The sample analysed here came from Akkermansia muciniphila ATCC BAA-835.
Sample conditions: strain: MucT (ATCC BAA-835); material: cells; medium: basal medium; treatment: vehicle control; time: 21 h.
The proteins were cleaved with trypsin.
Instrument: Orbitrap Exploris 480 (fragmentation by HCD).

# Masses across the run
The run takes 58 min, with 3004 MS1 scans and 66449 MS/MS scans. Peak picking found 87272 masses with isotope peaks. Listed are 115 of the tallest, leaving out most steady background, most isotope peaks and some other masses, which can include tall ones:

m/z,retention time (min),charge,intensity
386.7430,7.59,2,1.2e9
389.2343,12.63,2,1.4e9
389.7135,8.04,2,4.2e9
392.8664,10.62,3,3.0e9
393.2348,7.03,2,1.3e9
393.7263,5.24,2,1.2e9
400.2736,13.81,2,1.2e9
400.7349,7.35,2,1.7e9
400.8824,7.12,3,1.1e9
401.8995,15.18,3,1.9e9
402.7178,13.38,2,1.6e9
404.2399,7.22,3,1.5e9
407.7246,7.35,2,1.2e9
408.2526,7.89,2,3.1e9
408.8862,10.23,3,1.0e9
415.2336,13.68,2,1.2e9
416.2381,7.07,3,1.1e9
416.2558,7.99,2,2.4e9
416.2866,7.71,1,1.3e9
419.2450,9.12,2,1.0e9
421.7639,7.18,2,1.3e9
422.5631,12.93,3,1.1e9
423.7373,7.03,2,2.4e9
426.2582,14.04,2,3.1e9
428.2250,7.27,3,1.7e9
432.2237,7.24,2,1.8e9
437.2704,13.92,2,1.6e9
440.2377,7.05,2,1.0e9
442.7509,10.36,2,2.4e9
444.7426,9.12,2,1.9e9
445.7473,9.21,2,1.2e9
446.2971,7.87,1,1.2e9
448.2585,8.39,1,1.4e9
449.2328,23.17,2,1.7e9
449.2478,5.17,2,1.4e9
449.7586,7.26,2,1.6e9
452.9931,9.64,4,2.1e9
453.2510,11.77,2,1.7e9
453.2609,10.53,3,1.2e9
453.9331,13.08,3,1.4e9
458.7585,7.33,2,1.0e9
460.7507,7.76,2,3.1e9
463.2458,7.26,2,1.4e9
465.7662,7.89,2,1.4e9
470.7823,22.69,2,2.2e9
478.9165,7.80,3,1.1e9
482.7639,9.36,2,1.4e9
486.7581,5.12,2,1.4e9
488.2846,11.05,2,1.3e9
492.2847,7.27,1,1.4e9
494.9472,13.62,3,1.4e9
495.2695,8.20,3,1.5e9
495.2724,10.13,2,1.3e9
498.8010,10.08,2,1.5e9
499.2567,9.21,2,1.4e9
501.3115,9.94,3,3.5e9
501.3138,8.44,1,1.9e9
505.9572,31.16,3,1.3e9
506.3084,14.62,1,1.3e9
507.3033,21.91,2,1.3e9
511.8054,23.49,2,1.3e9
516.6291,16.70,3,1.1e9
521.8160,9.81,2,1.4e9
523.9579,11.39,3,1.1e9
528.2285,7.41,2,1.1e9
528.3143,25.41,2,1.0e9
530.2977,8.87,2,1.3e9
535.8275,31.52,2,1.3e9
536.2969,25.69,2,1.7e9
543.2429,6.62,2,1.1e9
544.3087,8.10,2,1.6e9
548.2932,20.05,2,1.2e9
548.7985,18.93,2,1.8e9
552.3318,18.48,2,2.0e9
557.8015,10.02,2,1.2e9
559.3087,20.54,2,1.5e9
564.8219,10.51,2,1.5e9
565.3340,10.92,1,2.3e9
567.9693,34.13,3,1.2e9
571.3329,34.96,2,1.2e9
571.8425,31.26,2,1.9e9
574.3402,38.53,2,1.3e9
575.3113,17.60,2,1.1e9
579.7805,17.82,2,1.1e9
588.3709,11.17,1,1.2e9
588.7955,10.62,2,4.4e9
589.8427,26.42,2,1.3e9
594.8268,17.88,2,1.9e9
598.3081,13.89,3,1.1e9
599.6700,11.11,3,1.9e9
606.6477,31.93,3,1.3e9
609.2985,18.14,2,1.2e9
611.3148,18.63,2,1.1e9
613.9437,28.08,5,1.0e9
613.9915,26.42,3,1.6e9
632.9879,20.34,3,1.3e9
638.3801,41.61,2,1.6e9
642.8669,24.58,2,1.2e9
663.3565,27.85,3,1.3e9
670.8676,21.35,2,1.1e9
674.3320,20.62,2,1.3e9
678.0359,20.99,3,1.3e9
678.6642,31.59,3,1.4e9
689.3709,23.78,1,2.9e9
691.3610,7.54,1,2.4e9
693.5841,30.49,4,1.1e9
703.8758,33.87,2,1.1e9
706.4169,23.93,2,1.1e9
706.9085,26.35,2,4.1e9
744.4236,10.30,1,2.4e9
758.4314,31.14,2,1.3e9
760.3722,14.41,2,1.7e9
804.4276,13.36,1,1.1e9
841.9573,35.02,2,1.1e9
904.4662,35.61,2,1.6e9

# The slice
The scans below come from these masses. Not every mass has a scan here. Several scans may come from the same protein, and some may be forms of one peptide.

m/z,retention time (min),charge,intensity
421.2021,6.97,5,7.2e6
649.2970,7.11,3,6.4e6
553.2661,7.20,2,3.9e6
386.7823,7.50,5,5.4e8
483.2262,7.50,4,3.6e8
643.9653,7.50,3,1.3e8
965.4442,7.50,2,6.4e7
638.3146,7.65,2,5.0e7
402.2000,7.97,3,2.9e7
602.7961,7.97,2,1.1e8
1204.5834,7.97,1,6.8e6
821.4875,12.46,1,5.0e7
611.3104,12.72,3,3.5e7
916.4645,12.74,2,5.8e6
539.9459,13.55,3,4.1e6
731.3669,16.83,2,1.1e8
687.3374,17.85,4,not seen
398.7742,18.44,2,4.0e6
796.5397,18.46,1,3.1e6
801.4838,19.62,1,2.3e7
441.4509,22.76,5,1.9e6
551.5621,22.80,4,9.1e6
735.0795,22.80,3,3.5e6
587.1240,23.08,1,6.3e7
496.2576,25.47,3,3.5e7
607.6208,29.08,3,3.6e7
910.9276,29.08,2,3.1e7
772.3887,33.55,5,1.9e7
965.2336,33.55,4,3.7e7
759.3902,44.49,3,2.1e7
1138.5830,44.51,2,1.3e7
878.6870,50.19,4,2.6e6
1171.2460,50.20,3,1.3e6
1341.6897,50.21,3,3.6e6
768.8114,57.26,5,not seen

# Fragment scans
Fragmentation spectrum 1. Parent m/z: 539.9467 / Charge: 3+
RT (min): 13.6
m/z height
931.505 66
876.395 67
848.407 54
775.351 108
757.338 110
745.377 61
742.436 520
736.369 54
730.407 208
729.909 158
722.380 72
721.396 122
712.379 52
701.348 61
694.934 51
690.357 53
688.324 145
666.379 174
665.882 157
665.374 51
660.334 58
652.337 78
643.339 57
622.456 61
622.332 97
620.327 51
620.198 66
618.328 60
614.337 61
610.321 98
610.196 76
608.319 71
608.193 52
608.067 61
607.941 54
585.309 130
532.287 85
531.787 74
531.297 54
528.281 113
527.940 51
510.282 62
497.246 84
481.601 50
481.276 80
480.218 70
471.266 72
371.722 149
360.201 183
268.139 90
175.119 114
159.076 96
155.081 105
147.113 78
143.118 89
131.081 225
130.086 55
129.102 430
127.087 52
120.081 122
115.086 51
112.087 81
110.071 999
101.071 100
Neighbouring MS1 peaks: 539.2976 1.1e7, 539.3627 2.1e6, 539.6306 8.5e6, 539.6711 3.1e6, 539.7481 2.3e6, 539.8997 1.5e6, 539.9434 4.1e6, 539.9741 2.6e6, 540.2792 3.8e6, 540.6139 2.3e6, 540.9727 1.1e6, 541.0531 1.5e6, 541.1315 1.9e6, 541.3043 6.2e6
Ranked matches:
- RTGGVGGCSTPGRVWK	99%
Source protein: Large ribosomal subunit protein uL3 (rplC, B2UMU0)
What each peak is:
- 112.087: Imm-R-NH3
- 129.102: y1-H2O
- 130.086: y1-NH3
- 147.113: y1
- 371.722: y6(2+)
- 471.266: b5
- 510.282: b6-H2O
- 528.281: b6
- 585.309: b7
- 652.337: y13(2+)
- 688.324: b8
- 736.369: b15(2+)
- 742.436: y6
- 757.338: b9-H2O
- 775.351: b9
- 848.407: a10
- 876.395: b10

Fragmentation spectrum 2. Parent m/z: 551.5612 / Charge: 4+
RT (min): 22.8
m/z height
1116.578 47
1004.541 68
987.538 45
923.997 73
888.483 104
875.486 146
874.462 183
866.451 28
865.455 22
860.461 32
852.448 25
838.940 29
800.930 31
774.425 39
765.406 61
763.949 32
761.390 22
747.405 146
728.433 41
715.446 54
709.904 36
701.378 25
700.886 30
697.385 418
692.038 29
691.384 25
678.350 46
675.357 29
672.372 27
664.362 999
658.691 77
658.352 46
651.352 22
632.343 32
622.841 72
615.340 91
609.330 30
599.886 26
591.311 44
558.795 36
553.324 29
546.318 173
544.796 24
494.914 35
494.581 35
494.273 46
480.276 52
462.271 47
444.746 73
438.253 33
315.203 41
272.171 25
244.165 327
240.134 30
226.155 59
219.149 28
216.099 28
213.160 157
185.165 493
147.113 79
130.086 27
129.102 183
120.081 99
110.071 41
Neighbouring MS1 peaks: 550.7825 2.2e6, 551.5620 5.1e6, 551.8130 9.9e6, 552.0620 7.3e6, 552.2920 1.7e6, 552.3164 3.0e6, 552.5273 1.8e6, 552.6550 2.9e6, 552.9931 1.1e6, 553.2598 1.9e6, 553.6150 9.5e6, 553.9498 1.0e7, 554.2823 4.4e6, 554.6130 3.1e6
Ranked matches:
- IVFADRGKVNVEKGVEFAPK	99%
Source protein: Phosphoribosyl-AMP cyclohydrolase (hisI, B2UPH1)
What each peak is:
- 120.081: Imm-F
- 129.102: y1-H2O
- 130.086: y1-NH3
- 147.113: y1
- 185.165: a2
- 213.160: b2
- 226.155: y2-H2O
- 244.165: y2
- 315.203: y3
- 438.253: y8(2+)
- 462.271: y4
- 591.311: y5
- 609.330: y11(2+)
- 615.340: y17(3+)
- 664.362: y18(3+)
- 672.372: y6-H2O
- 697.385: y19(3+)
- 747.405: y7
- 1004.541: y9

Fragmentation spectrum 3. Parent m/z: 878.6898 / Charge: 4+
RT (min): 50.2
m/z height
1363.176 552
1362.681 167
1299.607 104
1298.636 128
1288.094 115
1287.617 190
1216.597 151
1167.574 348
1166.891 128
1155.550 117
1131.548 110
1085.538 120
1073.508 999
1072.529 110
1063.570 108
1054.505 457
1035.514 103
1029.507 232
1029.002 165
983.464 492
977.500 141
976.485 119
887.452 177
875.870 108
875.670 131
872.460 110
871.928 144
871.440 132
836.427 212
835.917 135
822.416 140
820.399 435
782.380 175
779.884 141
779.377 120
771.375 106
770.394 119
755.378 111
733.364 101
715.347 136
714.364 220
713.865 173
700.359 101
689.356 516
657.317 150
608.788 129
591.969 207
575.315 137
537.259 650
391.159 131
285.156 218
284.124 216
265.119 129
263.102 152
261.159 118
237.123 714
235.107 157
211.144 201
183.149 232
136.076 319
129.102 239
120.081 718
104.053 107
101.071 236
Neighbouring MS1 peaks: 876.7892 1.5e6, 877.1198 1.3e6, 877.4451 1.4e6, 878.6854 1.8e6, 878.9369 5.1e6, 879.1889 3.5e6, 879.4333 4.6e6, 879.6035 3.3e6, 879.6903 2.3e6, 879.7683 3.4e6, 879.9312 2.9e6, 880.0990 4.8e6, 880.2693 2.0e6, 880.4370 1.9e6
Ranked matches:
- FDQNGLIPALAMDHITHEPLMLAYMNAESLR	90%
Source protein: Phosphoribosyl-AMP cyclohydrolase (hisI, B2UPH1)
What each peak is:
- 101.071: Imm-Q
- 104.053: Imm-M
- 120.081: Imm-F
- 136.076: Imm-Y
- 235.107: a2
- 263.102: b2
- 285.156: int. NGL
- 391.159: b3
- 575.315: y5
- 689.356: y6
- 770.394: b7-H2O
- 771.375: b7-NH3
- 782.380: b21(3+)
- 820.399: y7
- 983.464: y8
- 1054.505: y9
- 1167.574: y10
- 1298.636: y11
- 1362.681: y24(2+)

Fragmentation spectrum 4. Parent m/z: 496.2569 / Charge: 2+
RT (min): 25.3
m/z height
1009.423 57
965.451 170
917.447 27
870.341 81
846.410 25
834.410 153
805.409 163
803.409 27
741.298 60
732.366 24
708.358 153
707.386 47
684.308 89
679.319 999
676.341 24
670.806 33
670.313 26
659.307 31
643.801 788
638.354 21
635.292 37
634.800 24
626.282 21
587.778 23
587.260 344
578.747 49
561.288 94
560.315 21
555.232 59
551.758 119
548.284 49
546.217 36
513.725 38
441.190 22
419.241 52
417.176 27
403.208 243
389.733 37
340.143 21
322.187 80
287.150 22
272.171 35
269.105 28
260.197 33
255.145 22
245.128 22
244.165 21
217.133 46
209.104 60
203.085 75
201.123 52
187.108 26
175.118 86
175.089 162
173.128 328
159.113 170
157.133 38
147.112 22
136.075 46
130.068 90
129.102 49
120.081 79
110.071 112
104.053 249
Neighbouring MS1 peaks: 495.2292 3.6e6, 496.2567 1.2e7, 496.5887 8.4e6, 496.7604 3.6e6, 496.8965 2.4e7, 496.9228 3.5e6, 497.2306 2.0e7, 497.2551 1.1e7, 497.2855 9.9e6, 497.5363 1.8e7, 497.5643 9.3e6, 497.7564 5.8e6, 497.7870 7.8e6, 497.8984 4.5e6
Ranked matches:
- SVPFGDELK	99%
Source protein: Phosphoribosyl-AMP cyclohydrolase (hisI, B2UPH1)
What each peak is:
- 120.081: Imm-F
- 129.102: y1-H2O
- 147.112: y1
- 159.113: a2
- 187.108: b2
- 260.197: y2
- 403.208: y7(2+)
- 561.288: y5
- 708.358: y6
- 805.409: y7
Probable second peptide in the scan: MALFREGENYCR [z=3] - y1 175.118, b2 203.085, y3 441.190, y4 555.232, y6 741.298, y7 870.341

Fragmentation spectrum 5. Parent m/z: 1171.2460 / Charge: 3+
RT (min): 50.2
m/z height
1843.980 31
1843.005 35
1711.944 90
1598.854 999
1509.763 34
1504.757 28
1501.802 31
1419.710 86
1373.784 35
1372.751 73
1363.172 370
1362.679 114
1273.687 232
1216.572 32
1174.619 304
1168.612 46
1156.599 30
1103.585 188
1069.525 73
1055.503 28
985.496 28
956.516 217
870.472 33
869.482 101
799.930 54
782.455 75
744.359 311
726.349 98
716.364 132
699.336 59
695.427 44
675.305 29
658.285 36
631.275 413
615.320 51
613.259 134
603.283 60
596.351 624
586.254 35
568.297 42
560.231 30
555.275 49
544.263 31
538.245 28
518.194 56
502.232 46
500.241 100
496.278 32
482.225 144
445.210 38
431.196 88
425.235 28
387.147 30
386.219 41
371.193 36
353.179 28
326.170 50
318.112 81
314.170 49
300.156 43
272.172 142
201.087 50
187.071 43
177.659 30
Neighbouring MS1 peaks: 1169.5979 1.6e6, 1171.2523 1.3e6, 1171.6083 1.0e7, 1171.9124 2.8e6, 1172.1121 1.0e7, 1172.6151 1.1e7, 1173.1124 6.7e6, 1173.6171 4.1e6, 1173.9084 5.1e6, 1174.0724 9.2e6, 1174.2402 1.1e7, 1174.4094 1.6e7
Ranked matches:
- FDQNGLIPALAMDHITHEPLMLAYMNAESLR	60%
- another sequence or form	40%
Source protein: Phosphoribosyl-AMP cyclohydrolase (hisI, B2UPH1), if the peptide is right
What each peak is:
- 658.285: b6-NH3
- 675.305: b6
- 1362.679: y24(2+)
Probable second peptide in the scan: EAIGEMLPEVVAFSSSVPLNPR [z=2] - b2 201.087, y2 272.172, b3 314.170, b4 371.193, y5 596.351, b6 631.275, b7 744.359, y7 782.455, y8 869.482, y9 956.516, b10 1069.525, y10 1103.585, y11 1174.619, y12 1273.687, y13 1372.751, y14 1501.802, y15 1598.854, y16 1711.944

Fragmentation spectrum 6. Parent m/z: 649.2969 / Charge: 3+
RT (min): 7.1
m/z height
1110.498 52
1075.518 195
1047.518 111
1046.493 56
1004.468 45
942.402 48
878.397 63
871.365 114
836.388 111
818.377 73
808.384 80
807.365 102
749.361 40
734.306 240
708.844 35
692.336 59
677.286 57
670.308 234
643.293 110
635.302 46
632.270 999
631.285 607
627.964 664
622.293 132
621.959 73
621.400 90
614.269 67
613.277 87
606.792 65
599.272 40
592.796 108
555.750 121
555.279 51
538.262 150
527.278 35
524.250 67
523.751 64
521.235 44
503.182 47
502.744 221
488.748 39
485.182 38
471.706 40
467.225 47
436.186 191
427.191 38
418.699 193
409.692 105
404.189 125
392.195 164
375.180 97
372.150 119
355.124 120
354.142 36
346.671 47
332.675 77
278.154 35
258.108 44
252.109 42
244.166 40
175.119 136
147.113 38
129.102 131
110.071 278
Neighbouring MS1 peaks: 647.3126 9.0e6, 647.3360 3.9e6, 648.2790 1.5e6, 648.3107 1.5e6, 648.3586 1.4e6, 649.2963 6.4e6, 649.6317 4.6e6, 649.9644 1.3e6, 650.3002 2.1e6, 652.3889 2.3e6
Ranked matches:
- RHNFHGSPAAHGSM(+15.99)MHR	50%
- RHNFHGSPAAHGSMM(+15.99)HR	50%
Source protein: Large ribosomal subunit protein uL3 (rplC, B2UMU0)
What each peak is (first sequence):
- 110.071: Imm-H
- 175.119: y1
- 252.109: int. HN
- 346.671: b5(2+)
- 375.180: b6(2+)
- 404.189: y7-CH4SO(2+)
- 409.692: b7-H2O(2+)
- 418.699: b7(2+)
- 436.186: y7(2+)
- 467.225: b8(2+)
- 471.706: y8(2+)
- 502.744: b9(2+)
- 523.751: y10-CH4SO(2+)
- 524.250: y10-CH4SO(2+) M+1
- 538.262: b10(2+)
- 555.279: b4
- 555.750: y10(2+)
- 599.272: y11(2+)
- 606.792: b11(2+)
- 627.964: precursor-CH4SO(3+)
- 635.302: b12(2+)
- 643.293: precursor-H2O(3+)
- 670.308: b13-NH3(2+)
- 677.286: y5
- 692.336: b5
- 734.306: y6
- 749.361: b6
- 807.365: y7-CH4SO
- 818.377: b7-H2O
- 836.388: b7
- 871.365: y7
- 942.402: y8
- 1046.493: y10-CH4SO
- 1047.518: a10
- 1075.518: b10
- 1110.498: y10

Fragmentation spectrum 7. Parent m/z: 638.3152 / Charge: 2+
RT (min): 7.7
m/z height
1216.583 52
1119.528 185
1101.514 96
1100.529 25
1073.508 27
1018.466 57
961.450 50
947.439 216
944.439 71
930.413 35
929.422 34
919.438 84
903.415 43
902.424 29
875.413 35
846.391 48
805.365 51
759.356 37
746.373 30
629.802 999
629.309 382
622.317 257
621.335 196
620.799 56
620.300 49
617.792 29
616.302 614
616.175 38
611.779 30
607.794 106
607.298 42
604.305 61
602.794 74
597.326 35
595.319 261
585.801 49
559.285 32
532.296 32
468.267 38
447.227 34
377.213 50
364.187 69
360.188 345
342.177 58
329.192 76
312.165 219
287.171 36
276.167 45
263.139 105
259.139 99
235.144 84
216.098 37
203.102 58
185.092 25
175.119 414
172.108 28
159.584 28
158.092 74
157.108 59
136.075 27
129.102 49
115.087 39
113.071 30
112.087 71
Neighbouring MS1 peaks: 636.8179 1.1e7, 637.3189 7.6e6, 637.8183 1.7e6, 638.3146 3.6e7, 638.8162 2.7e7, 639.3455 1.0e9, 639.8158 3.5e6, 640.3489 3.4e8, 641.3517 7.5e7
Ranked matches:
- RTGGVGGC(+71.04)STPGR	70%
- another sequence or form	30%
Source protein: Large ribosomal subunit protein uL3 (rplC, B2UMU0), if the peptide is right
What each peak is:
- 112.087: Imm-R-NH3
- 157.108: y1-H2O
- 158.092: y1-NH3
- 175.119: y1
- 216.098: int. TGG
- 312.165: y3-NH3
- 329.192: y3
- 629.309: precursor-H2O(2+)
- 629.802: precursor-NH3(2+)
- 759.356: b8
- 805.365: y8
- 846.391: b9
- 919.438: a10
- 929.422: b10-H2O
- 930.413: b10-NH3
- 944.439: y10-NH3
- 947.439: b10
- 961.450: y10
- 1018.466: y11
- 1101.514: b12
- 1119.528: y12

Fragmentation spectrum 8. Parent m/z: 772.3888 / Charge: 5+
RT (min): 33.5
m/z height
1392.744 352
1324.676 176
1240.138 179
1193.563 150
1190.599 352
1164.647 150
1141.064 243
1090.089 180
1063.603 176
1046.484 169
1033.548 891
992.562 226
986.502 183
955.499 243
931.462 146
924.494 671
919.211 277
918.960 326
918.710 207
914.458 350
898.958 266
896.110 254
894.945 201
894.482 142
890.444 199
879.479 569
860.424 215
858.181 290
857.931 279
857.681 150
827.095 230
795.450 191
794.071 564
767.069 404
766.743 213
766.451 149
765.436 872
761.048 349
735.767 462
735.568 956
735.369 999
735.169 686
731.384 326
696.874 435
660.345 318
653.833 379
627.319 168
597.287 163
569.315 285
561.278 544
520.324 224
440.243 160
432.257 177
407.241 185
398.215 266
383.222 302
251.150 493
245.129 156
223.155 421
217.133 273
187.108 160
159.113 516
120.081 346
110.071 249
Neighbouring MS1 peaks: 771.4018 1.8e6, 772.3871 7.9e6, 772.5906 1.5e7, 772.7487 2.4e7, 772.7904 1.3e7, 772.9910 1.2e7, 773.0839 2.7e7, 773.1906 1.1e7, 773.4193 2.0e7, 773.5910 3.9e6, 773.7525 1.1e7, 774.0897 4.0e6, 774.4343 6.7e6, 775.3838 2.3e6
Ranked matches:
- SVPFGDELKAQPQGGGVTLREADGGVVFDAEAVYGKGH	90%
Source protein: Phosphoribosyl-AMP cyclohydrolase (hisI, B2UPH1)
What each peak is:
- 110.071: Imm-H
- 120.081: Imm-F
- 159.113: a2
- 187.108: b2
- 398.215: y4
- 561.278: y5
- 597.287: y11(2+)
- 660.345: y6
- 731.384: y7
- 735.169: y36(5+)
- 735.369: y36(5+) M+1
- 735.568: y36(5+) M+2
- 735.767: y36(5+) M+3
- 860.424: y8
- 896.110: y27(3+)
- 931.462: y9
- 1046.484: y10
- 1193.563: y11
- 1324.676: b27-NH3(2+)

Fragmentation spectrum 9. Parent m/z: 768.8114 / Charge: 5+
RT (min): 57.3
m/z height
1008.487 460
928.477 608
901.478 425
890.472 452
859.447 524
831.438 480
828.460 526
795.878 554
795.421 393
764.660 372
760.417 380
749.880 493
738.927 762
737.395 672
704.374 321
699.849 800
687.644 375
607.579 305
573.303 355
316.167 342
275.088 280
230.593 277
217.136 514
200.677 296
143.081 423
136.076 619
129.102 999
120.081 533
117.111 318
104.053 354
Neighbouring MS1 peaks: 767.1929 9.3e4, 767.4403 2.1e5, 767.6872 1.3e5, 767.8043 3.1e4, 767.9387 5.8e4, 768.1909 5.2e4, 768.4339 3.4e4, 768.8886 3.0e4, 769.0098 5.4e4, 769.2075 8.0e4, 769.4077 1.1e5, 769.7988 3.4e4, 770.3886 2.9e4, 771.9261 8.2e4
Ranked matches: no peptide assigned

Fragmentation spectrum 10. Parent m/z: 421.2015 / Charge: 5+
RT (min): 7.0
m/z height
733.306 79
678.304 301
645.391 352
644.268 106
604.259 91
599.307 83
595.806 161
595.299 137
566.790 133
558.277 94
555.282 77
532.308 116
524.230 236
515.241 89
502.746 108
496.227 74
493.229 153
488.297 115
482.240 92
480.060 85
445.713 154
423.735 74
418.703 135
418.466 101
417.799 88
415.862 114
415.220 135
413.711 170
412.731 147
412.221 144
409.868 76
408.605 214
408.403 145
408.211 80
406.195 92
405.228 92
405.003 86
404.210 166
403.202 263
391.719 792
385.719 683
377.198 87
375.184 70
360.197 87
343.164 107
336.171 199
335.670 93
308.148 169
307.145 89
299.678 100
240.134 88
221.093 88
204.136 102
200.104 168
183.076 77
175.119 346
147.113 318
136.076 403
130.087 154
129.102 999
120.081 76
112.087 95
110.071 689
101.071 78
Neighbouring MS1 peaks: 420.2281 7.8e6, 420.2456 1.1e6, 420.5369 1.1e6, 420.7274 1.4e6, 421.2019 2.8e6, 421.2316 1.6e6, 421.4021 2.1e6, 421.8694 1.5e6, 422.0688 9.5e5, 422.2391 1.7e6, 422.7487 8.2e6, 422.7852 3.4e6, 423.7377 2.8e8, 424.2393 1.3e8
Ranked matches:
- RHNFHGSPAAHGSM(+15.99)MHRR	45%
- RHNFHGSPAAHGSMM(+15.99)HRR	45%
Source protein: Large ribosomal subunit protein uL3 (rplC, B2UMU0)
What each peak is (first sequence):
- 110.071: Imm-H
- 112.087: Imm-R-NH3
- 120.081: Imm-F
- 175.119: y1
- 343.164: y8(3+)
- 375.184: b6(2+)
- 408.211: b3
- 408.403: precursor-CH4SO(5+)
- 408.605: precursor-CH4SO(5+) M+1
- 413.711: y7-CH4SO(2+)
- 417.799: precursor-NH3(5+)
- 418.703: b7(2+)
- 445.713: y7(2+)
- 502.746: b9(2+)
- 555.282: b4

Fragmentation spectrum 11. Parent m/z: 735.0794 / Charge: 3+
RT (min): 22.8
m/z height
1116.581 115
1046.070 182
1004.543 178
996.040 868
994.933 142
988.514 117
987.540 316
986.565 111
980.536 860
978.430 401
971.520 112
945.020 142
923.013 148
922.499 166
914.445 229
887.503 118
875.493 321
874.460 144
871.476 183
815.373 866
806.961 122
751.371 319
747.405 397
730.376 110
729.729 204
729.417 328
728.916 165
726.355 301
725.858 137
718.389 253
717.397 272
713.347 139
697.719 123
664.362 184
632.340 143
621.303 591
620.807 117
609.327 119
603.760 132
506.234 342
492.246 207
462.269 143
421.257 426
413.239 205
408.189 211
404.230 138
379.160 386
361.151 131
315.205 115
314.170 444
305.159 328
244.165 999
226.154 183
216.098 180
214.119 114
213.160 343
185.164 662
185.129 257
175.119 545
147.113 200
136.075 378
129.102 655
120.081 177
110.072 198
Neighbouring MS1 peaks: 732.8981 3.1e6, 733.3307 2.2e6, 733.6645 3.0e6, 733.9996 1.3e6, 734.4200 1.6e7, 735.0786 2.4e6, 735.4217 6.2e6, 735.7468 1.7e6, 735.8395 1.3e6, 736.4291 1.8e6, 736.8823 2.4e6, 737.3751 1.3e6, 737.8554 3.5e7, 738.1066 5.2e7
Same neutral mass as scan 2, in a different charge state and at about the same time. The peaks in common include scan 2's y1, y2, y3, y4, y7, y9, y11(2+) and y18(3+).
Ranked matches:
- IVFADRGKVNVEKGVEFAPK	99%
Source protein: Phosphoribosyl-AMP cyclohydrolase (hisI, B2UPH1)
What each peak is:
- 120.081: Imm-F
- 129.102: y1-H2O
- 147.113: y1
- 185.164: a2
- 213.160: b2
- 214.119: int. VN
- 226.154: y2-H2O
- 244.165: y2
- 315.205: y3
- 462.269: y4
- 609.327: y11(2+)
- 664.362: y18(3+)
- 728.916: b13(2+)
- 729.417: precursor-NH3(3+)
- 730.376: y7-NH3
- 747.405: y7
- 806.961: b15(2+)
- 871.476: b16(2+)
- 875.493: y8
- 887.503: b8
- 922.499: y17(2+)
- 945.020: b17(2+)
- 971.520: b18-H2O(2+)
- 980.536: b18(2+)
- 986.565: b9
- 987.540: y18-NH3(2+)
- 996.040: y18(2+)
- 1004.543: y9

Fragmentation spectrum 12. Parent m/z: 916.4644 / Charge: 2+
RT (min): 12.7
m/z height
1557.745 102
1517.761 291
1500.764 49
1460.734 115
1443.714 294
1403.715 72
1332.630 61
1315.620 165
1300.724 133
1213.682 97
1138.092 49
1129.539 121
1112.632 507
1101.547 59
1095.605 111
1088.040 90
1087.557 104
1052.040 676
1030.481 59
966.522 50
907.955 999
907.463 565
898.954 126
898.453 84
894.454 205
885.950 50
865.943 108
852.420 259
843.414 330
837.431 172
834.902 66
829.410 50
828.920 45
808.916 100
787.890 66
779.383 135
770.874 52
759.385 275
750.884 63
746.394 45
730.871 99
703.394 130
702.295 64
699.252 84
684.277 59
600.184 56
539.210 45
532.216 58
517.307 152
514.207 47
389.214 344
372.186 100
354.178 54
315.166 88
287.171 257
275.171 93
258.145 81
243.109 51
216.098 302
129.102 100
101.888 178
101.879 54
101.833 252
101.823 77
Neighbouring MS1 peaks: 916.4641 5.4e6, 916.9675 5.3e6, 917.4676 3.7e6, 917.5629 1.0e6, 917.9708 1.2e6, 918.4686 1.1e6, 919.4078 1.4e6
Ranked matches:
- TGGVGGCSTPGRVWKNQK	99%
Source protein: Large ribosomal subunit protein uL3 (rplC, B2UMU0)
What each peak is:
- 129.102: y1-H2O
- 216.098: b3
- 243.109: int. NQ
- 258.145: y2-NH3
- 275.171: y2
- 287.171: a4
- 315.166: b4
- 354.178: b5-H2O
- 372.186: b5
- 389.214: y3
- 514.207: b7-H2O
- 517.307: y4
- 532.216: b7
- 702.295: b9-H2O
- 703.394: y5
- 730.871: y13(2+)
- 750.884: y14-NH3(2+)
- 759.385: y14(2+)
- 770.874: b16-NH3(2+)
- 779.383: b16(2+)
- 808.916: y15(2+)
- 828.920: y16-NH3(2+)
- 834.902: b17-NH3(2+)
- 837.431: y16(2+)
- 843.414: b17(2+)
- 865.943: y17(2+)
- 907.463: precursor-H2O(2+)
- 907.955: precursor-NH3(2+)
- 1030.481: b12
- 1095.605: y9-NH3
- 1101.547: a13
- 1112.632: y9
- 1129.539: b13
- 1213.682: y10
- 1300.724: y11
- 1315.620: b14
- 1403.715: y12
- 1443.714: b15
- 1460.734: y13
- 1517.761: y14
- 1557.745: b16

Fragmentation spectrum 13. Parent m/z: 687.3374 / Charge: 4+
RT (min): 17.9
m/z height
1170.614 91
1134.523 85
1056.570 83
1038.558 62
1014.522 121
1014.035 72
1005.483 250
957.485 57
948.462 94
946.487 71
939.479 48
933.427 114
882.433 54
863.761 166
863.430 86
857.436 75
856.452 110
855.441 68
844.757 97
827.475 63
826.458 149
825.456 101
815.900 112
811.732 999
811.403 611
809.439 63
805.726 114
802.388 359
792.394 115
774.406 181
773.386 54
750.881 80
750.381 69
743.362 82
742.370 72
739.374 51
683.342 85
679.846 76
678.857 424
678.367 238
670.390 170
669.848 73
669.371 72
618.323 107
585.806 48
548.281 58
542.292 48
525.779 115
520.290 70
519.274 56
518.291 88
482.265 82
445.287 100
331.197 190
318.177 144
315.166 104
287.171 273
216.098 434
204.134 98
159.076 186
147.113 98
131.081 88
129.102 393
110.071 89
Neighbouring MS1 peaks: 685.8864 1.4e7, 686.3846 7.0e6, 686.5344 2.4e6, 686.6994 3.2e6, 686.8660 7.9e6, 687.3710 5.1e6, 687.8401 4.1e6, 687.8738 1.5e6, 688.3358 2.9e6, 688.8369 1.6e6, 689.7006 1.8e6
Ranked matches:
- TGGVGGCSTPGRVWKNQKMPGQMGNAK	90%
Source protein: Large ribosomal subunit protein uL3 (rplC, B2UMU0)
What each peak is:
- 129.102: y1-H2O
- 131.081: a2
- 147.113: y1
- 159.076: b2
- 216.098: b3
- 287.171: a4
- 315.166: b4
- 773.386: y21(3+)
- 792.394: y22(3+)
- 802.388: y8
- 805.726: b24(3+)
- 811.403: y23(3+)
- 811.732: y23(3+) M+1
- 863.430: y25(3+)
- 863.761: y25(3+) M+1
- 882.433: y26(3+)
- 933.427: y9
- 1014.035: y18(2+)

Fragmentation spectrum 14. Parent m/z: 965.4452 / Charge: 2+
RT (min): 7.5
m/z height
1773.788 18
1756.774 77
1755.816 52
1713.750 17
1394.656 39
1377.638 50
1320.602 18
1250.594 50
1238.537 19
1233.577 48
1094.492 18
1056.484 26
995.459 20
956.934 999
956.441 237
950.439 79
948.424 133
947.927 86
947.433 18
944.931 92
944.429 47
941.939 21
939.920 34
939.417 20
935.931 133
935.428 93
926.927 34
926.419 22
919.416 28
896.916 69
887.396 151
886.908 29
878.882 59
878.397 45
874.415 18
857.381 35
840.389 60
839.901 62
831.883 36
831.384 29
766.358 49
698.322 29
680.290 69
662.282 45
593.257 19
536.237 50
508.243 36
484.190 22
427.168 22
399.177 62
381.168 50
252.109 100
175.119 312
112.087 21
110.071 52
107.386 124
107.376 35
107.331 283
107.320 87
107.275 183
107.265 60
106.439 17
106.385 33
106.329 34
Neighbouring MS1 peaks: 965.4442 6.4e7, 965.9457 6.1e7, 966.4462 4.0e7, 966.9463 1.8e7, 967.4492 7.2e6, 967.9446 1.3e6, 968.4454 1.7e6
Ranked matches:
- HNFHGSPAAHGSMMHRR	99%
Source protein: Large ribosomal subunit protein uL3 (rplC, B2UMU0)
What each peak is:
- 110.071: Imm-H
- 112.087: Imm-R-NH3
- 175.119: y1
- 252.109: b2
- 381.168: b3-H2O
- 399.177: b3
- 508.243: a4
- 536.237: b4
- 593.257: b5
- 662.282: b6-H2O
- 680.290: b6
- 766.358: y14(2+)
- 831.384: y15-NH3(2+)
- 831.883: y15-NH3(2+) M+1
- 839.901: y15(2+)
- 857.381: y7-NH3
- 874.415: y7
- 878.397: b16(2+)
- 896.916: y16(2+)
- 919.416: b9
- 956.441: precursor-H2O(2+)
- 956.934: precursor-NH3(2+)
- 1056.484: b10
- 1233.577: y11-NH3
- 1250.594: y11
- 1320.602: y12-NH3
- 1377.638: y13-NH3
- 1394.656: y13

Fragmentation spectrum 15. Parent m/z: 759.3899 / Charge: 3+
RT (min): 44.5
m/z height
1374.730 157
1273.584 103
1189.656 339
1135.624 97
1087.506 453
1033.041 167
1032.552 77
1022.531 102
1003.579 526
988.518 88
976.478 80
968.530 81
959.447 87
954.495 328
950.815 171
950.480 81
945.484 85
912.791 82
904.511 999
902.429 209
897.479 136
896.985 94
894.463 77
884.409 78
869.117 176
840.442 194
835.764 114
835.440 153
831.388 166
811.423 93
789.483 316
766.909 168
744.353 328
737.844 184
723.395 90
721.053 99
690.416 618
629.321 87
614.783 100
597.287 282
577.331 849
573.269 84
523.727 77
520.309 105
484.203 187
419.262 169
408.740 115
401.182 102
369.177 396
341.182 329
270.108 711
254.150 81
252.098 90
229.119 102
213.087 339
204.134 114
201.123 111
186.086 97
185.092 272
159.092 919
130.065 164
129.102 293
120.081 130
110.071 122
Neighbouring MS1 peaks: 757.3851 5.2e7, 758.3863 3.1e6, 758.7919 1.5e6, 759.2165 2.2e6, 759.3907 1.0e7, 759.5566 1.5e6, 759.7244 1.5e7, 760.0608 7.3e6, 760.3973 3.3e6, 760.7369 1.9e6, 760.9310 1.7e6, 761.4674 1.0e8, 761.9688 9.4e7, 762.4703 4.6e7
Ranked matches:
- DPGVDLFSAGQWVDVIGTSKGK	95%
Source protein: Large ribosomal subunit protein uL3 (rplC, B2UMU0)
What each peak is:
- 120.081: Imm-F
- 129.102: y1-H2O
- 159.092: Imm-W
- 185.092: a2
- 186.086: int. GQ
- 201.123: int. DL-CO
- 204.134: y2
- 213.087: b2
- 229.119: int. DL
- 252.098: b3-H2O
- 254.150: int. PGV
- 270.108: b3
- 341.182: a4
- 369.177: b4
- 401.182: int. WVD
- 419.262: y4
- 484.203: b5
- 520.309: y5
- 577.331: y6
- 597.287: b6
- 690.416: y7
- 721.053: y21(3+)
- 723.395: y14(2+)
- 744.353: b7
- 766.909: y15(2+)
- 789.483: y8
- 831.388: b8
- 840.442: y16(2+)
- 884.409: b9-H2O
- 896.985: y17(2+)
- 897.479: y17(2+) M+1
- 902.429: b9
- 904.511: y9
- 945.484: y18-H2O(2+)
- 954.495: y18(2+)
- 959.447: b10
- 1003.579: y10
- 1087.506: b11
- 1189.656: y11
- 1273.584: b12
- 1374.730: y13

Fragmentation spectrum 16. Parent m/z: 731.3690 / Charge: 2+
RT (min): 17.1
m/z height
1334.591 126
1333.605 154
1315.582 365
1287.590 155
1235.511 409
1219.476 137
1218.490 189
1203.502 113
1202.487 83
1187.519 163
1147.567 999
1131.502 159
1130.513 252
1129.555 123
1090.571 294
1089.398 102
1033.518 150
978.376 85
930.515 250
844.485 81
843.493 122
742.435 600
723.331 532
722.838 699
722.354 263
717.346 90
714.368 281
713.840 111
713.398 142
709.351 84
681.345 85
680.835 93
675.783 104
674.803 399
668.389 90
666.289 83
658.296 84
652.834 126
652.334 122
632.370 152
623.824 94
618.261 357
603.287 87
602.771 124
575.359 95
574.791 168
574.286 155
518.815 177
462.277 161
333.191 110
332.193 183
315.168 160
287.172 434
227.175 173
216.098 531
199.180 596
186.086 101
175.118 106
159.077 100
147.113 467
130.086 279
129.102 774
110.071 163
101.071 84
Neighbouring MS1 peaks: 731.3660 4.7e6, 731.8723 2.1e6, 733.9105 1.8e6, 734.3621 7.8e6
Against scan 1, the neutral mass is about 156.09 Da lighter. Shared peaks include scan 1's y1, y6 and y13(2+). Moved by the same mass: that scan's b5 to 315.168 (b4 here).
Ranked matches:
- TGGVGGCSTPGRVWK	99%
Source protein: Large ribosomal subunit protein uL3 (rplC, B2UMU0)
What each peak is:
- 129.102: y1-H2O
- 130.086: y1-NH3
- 147.113: y1
- 159.077: b2
- 216.098: b3
- 287.172: a4
- 315.168: b4
- 333.191: y2
- 574.286: y11(2+)
- 574.791: y11(2+) M+1
- 623.824: y12(2+)
- 652.334: y13(2+)
- 652.834: y13(2+) M+1
- 680.835: y14(2+)
- 722.354: precursor-H2O(2+)
- 742.435: y6
- 843.493: y7
- 930.515: y8
- 1033.518: y9
- 1129.555: b13
- 1147.567: y11

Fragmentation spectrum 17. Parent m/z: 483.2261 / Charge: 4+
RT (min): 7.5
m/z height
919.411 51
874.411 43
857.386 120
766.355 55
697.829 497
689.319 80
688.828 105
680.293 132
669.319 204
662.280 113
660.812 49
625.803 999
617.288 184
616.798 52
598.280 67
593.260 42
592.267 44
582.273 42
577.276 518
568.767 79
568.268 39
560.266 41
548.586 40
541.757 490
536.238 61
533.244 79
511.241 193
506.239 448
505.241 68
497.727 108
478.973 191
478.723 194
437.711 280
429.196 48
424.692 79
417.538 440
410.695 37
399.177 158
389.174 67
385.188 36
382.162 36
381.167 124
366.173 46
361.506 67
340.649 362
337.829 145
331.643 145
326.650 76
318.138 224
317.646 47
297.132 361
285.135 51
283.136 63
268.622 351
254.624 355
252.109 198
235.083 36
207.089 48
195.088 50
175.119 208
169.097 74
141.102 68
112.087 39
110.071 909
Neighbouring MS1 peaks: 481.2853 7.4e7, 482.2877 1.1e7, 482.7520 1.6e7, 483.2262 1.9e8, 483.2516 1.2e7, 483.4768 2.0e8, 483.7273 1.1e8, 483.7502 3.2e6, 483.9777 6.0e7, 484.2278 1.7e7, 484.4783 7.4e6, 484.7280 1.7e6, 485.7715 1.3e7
Same neutral mass as scan 14, in a different charge state and at about the same time. Recurring here: that scan's b3, b4, b5, b6, b9, y1, y7 and y14(2+).
Ranked matches:
- HNFHGSPAAHGSMMHRR	99%
Source protein: Large ribosomal subunit protein uL3 (rplC, B2UMU0)
What each peak is:
- 110.071: Imm-H
- 112.087: Imm-R-NH3
- 141.102: int. PA-CO
- 169.097: int. PA
- 175.119: y1
- 195.088: int. HG
- 235.083: b2-NH3
- 252.109: b2
- 268.622: b4(2+)
- 285.135: int. FH
- 297.132: b5(2+)
- 331.643: b6-H2O(2+)
- 337.829: y8(3+)
- 340.649: b6(2+)
- 361.506: y9(3+)
- 381.167: b3-H2O
- 385.188: y10(3+)
- 389.174: b7(2+)
- 399.177: b3
- 417.538: y11(3+)
- 424.692: b8(2+)
- 429.196: y7-NH3(2+)
- 437.711: y7(2+)
- 478.723: precursor-H2O(4+)
- 478.973: precursor-NH3(4+)
- 497.727: y8-NH3(2+)
- 506.239: y8(2+)
- 511.241: y14(3+)
- 533.244: y9-NH3(2+)
- 536.238: b4
- 541.757: y9(2+)
- 560.266: y15(3+)
- 568.268: y10-H2O(2+)
- 568.767: y10-NH3(2+)
- 577.276: y10(2+)
- 593.260: b5
- 598.280: y16(3+)
- 616.798: y11-H2O(2+)
- 617.288: y11-NH3(2+)
- 625.803: y11(2+)
- 660.812: y12-NH3(2+)
- 662.280: b6-H2O
- 669.319: y12(2+)
- 680.293: b6
- 688.828: y13-H2O(2+)
- 689.319: y13-NH3(2+)
- 697.829: y13(2+)
- 766.355: y14(2+)
- 857.386: y7-NH3
- 874.411: y7
- 919.411: b9

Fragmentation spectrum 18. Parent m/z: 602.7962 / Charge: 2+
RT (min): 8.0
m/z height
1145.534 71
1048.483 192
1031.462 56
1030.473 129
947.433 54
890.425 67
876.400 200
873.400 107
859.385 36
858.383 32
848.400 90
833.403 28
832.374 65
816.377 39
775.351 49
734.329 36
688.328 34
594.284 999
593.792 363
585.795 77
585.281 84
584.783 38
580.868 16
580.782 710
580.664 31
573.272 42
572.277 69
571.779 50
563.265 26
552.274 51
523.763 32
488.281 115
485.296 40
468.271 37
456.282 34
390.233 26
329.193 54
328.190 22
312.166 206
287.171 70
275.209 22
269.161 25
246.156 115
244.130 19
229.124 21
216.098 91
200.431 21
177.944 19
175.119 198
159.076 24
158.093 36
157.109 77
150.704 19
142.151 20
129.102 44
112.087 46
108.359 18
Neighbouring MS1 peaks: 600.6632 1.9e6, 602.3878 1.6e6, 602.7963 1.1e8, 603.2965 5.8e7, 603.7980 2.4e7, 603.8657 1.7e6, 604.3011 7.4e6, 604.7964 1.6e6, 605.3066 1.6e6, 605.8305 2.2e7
Relative to scan 1, the neutral mass is about 413.24 Da lighter. The peaks in common include that scan's b8, b9 and b10. Shifted by that mass: scan 1's y6 to 329.193 (y3 here).
Ranked matches:
- RTGGVGGCSTPGR	99%
Source protein: Large ribosomal subunit protein uL3 (rplC, B2UMU0)
What each peak is:
- 112.087: Imm-R-NH3
- 157.109: y1-H2O
- 158.093: y1-NH3
- 159.076: int. TG
- 175.119: y1
- 216.098: int. TGG
- 312.166: y3-NH3
- 329.193: y3
- 593.792: precursor-H2O(2+)
- 594.284: precursor-NH3(2+)
- 688.328: b8
- 734.329: y8
- 775.351: b9
- 816.377: y9-NH3
- 833.403: y9
- 848.400: a10
- 858.383: b10-H2O
- 876.400: b10
- 890.425: y10
- 947.433: y11
- 1030.473: b12
- 1031.462: y12-NH3
- 1048.483: y12

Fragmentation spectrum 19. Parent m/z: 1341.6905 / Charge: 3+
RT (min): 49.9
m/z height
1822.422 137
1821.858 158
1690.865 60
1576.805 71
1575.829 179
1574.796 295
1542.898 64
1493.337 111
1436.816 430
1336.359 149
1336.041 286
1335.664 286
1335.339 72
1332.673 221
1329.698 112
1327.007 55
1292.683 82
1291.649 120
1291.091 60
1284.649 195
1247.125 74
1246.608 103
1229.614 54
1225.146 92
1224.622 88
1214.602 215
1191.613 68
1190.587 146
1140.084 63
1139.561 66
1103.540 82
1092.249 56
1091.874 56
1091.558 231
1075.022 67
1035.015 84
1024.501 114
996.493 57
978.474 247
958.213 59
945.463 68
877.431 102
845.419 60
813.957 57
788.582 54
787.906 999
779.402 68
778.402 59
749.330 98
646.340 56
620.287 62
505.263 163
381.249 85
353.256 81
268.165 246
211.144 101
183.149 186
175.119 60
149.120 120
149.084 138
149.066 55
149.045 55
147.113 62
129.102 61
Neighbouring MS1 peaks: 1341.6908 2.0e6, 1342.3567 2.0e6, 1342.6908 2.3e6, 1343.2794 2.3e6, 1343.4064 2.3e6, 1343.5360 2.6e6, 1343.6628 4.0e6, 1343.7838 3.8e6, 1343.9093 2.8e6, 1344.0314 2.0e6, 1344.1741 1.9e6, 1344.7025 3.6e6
Ranked matches: unassigned

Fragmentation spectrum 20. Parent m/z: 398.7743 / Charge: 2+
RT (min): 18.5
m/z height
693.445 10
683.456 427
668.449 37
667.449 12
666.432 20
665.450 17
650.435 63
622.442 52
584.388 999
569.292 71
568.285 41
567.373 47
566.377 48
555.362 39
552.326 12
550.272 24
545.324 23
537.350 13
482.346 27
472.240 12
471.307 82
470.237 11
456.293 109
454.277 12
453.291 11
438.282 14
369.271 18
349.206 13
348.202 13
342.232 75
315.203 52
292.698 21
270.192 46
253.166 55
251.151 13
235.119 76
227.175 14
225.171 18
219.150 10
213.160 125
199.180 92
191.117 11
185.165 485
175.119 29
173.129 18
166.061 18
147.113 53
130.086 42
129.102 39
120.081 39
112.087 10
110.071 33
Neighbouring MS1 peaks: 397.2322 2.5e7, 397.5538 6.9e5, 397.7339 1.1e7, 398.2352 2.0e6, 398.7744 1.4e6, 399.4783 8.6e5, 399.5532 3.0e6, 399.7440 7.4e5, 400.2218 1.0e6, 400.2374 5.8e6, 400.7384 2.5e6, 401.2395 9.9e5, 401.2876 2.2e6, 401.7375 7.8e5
Ranked matches:
- LVIRPAK	98%
Source protein: Large ribosomal subunit protein uL3 (rplC, B2UMU0)
What each peak is:
- 112.087: Imm-R-NH3
- 129.102: y1-H2O
- 130.086: y1-NH3
- 147.113: y1
- 185.165: a2
- 213.160: b2
- 270.192: int. IR
- 292.698: y5(2+)
- 315.203: y3
- 342.232: y6(2+)
- 438.282: int. IRPA
- 453.291: y4-H2O
- 454.277: y4-NH3
- 471.307: y4
- 482.346: b4
- 584.388: y5
- 622.442: a6
- 650.435: b6
- 666.432: y6-NH3
- 683.456: y6

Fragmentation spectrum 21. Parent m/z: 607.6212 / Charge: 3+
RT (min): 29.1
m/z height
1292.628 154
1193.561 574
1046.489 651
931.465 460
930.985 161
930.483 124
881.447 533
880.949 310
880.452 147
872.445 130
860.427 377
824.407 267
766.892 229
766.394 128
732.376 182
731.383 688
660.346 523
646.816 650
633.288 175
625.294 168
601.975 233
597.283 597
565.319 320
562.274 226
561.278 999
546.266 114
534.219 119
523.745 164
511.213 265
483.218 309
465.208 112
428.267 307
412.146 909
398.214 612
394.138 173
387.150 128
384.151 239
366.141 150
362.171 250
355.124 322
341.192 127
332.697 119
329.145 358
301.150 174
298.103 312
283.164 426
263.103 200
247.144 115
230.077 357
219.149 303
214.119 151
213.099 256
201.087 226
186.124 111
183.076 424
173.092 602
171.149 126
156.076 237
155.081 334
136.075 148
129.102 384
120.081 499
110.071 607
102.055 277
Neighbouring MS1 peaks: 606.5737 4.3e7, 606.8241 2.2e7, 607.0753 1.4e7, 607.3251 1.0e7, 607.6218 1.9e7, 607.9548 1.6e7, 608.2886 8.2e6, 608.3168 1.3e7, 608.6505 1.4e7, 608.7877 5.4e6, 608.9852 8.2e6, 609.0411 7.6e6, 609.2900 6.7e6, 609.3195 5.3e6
Compared with scan 8, the neutral mass is about 2037.07 Da lighter. Recurring here: that scan's y5, y6, y7, y8, y9, y10, y11 and y11(2+).
Ranked matches:
- EADGGVVFDAEAVYGKGH	99%
Source protein: Phosphoribosyl-AMP cyclohydrolase (hisI, B2UPH1)
What each peak is:
- 102.055: a1
- 110.071: Imm-H
- 120.081: Imm-F
- 136.075: Imm-Y
- 156.076: y1
- 173.092: a2
- 183.076: b2-H2O
- 186.124: int. GK
- 201.087: b2
- 213.099: y2
- 214.119: int. GGV
- 219.149: int. VF-CO
- 230.077: int. DGG
- 247.144: int. VF
- 263.103: int. FD
- 298.103: b3-H2O
- 329.145: int. DGGV
- 341.192: y3
- 355.124: b4-H2O
- 362.171: int. VFD
- 387.150: int. DAEA
- 398.214: y4
- 412.146: b5-H2O
- 511.213: b6-H2O
- 523.745: y10(2+)
- 561.278: y5
- 597.283: y11(2+)
- 646.816: y12(2+)
- 660.346: y6
- 731.383: y7
- 860.427: y8
- 931.465: y9
- 1046.489: y10
- 1193.561: y11
- 1292.628: y12

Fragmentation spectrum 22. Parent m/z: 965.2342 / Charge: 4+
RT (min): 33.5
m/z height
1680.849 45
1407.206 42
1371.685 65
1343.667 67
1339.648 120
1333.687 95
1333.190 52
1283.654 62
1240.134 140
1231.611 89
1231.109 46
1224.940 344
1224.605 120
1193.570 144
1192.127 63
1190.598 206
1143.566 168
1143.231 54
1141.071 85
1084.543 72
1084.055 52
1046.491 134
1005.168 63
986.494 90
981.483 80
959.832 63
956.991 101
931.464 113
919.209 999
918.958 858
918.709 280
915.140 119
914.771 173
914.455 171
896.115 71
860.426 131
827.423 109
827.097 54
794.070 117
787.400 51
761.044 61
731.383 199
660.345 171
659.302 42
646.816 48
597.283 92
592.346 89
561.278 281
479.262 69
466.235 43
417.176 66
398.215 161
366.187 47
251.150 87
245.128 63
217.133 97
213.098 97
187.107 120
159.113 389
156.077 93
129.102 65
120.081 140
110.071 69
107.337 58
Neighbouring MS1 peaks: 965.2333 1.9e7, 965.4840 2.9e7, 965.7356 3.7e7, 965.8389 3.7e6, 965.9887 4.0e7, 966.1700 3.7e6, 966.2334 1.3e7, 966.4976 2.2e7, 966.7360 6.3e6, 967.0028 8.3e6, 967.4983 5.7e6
The same neutral mass as scan 8, at another charge and at about the same time. Shared peaks include that scan's y5, y6, y7, y8, y9, y10, y11(2+) and y27(3+).
Ranked matches:
- SVPFGDELKAQPQGGGVTLREADGGVVFDAEAVYGKGH	90%
Source protein: Phosphoribosyl-AMP cyclohydrolase (hisI, B2UPH1)
What each peak is:
- 110.071: Imm-H
- 120.081: Imm-F
- 156.077: y1
- 159.113: a2
- 187.107: b2
- 213.098: y2
- 398.215: y4
- 417.176: int. PFGD
- 466.235: y9(2+)
- 561.278: y5
- 597.283: y11(2+)
- 646.816: y12(2+)
- 659.302: int. PFGDEL
- 660.345: y6
- 731.383: y7
- 860.426: y8
- 896.115: y27(3+)
- 918.709: y36(4+)
- 918.958: y36(4+) M+1
- 919.209: y36(4+) M+2
- 931.464: y9
- 1005.168: y30(3+)
- 1046.491: y10
- 1084.055: b21(2+)
- 1143.231: y34(3+)
- 1143.566: y34(3+) M+1
- 1224.605: y36(3+)
- 1224.940: y36(3+) M+1
- 1231.109: y25(2+)
- 1231.611: y25(2+) M+1
- 1283.654: b26(2+)
- 1333.190: b27(2+)
- 1333.687: b27(2+) M+1
- 1343.667: y27(2+)

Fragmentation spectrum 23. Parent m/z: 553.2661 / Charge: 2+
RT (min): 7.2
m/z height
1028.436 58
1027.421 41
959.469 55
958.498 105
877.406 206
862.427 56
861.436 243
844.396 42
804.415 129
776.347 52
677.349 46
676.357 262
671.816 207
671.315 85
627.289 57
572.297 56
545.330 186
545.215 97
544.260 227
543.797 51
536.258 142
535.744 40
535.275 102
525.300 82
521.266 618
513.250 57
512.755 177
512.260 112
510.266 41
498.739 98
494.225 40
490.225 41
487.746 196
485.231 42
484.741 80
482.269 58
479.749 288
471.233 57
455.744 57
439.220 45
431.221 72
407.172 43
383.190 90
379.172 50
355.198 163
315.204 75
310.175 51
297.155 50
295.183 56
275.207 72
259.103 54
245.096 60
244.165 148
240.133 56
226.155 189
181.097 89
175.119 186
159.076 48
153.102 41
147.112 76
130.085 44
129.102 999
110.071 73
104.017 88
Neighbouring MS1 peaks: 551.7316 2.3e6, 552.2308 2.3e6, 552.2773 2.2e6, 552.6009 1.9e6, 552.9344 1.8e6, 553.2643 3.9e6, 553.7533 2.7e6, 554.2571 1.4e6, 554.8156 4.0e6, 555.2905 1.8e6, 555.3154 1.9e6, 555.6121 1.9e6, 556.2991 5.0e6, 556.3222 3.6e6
Ranked matches:
- M(+15.99)PGQMGNAKR	99%
Source protein: Large ribosomal subunit protein uL3 (rplC, B2UMU0)
What each peak is:
- 175.119: y1
- 181.097: b2-CH4SO
- 245.096: b2
- 431.221: y8(2+)
- 471.233: y9-NH3(2+)
- 479.749: y9(2+)
- 521.266: precursor-CH4SO(2+)
- 544.260: precursor-H2O(2+)
- 676.357: y6
- 804.415: y7
- 861.436: y8
- 958.498: y9

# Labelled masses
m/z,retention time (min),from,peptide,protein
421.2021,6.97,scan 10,RHNFHGSPAAHGSM(+15.99)MHRR (site uncertain),rplC
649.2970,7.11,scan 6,RHNFHGSPAAHGSM(+15.99)MHR (site uncertain),rplC
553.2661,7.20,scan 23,M(+15.99)PGQMGNAKR,rplC
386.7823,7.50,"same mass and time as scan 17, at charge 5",HNFHGSPAAHGSMMHRR,rplC
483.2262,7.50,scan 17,HNFHGSPAAHGSMMHRR,rplC
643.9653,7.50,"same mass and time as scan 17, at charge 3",HNFHGSPAAHGSMMHRR,rplC
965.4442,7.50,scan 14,HNFHGSPAAHGSMMHRR,rplC
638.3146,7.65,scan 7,RTGGVGGC(+71.04)STPGR (uncertain),"rplC, if the peptide is right"
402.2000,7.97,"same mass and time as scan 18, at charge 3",RTGGVGGCSTPGR,rplC
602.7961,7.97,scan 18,RTGGVGGCSTPGR,rplC
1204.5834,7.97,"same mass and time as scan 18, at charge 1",RTGGVGGCSTPGR,rplC
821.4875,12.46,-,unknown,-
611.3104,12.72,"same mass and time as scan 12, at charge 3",TGGVGGCSTPGRVWKNQK,rplC
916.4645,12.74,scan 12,TGGVGGCSTPGRVWKNQK,rplC
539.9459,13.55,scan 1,RTGGVGGCSTPGRVWK,rplC
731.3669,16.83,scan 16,TGGVGGCSTPGRVWK,rplC
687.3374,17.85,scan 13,TGGVGGCSTPGRVWKNQKMPGQMGNAK,rplC
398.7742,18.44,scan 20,LVIRPAK,rplC
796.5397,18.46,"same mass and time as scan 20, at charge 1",LVIRPAK,rplC
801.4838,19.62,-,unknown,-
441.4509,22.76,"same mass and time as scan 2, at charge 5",IVFADRGKVNVEKGVEFAPK,hisI
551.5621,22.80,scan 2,IVFADRGKVNVEKGVEFAPK,hisI
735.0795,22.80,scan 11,IVFADRGKVNVEKGVEFAPK,hisI
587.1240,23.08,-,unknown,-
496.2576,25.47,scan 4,SVPFGDELK,hisI
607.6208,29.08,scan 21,EADGGVVFDAEAVYGKGH,hisI
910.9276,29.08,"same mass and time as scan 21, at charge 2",EADGGVVFDAEAVYGKGH,hisI
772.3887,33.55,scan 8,SVPFGDELKAQPQGGGVTLREADGGVVFDAEAVYGKGH,hisI
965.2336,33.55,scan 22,SVPFGDELKAQPQGGGVTLREADGGVVFDAEAVYGKGH,hisI
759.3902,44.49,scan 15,DPGVDLFSAGQWVDVIGTSKGK,rplC
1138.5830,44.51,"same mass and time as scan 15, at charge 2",DPGVDLFSAGQWVDVIGTSKGK,rplC
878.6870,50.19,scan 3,FDQNGLIPALAMDHITHEPLMLAYMNAESLR,hisI
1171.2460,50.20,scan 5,FDQNGLIPALAMDHITHEPLMLAYMNAESLR (uncertain),"hisI, if the peptide is right"
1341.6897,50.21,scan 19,unknown,-
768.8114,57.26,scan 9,unknown,-

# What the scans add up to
- Scans 1, 6, 10, 12, 13, 14, 15, 16, 17, 18, 20 and 23: 11 peptides of Large ribosomal subunit protein uL3 (rplC, B2UMU0). These scans cover residues 98-119, 127-172 and 203-209 of its 211 residues. Scan 7 may belong here too.
- Scans 2, 3, 4, 8, 11, 21 and 22: 5 peptides of Phosphoribosyl-AMP cyclohydrolase (hisI, B2UPH1). These scans cover residues 10-60 and 126-163 of its 163 residues. Scan 5 may belong here too.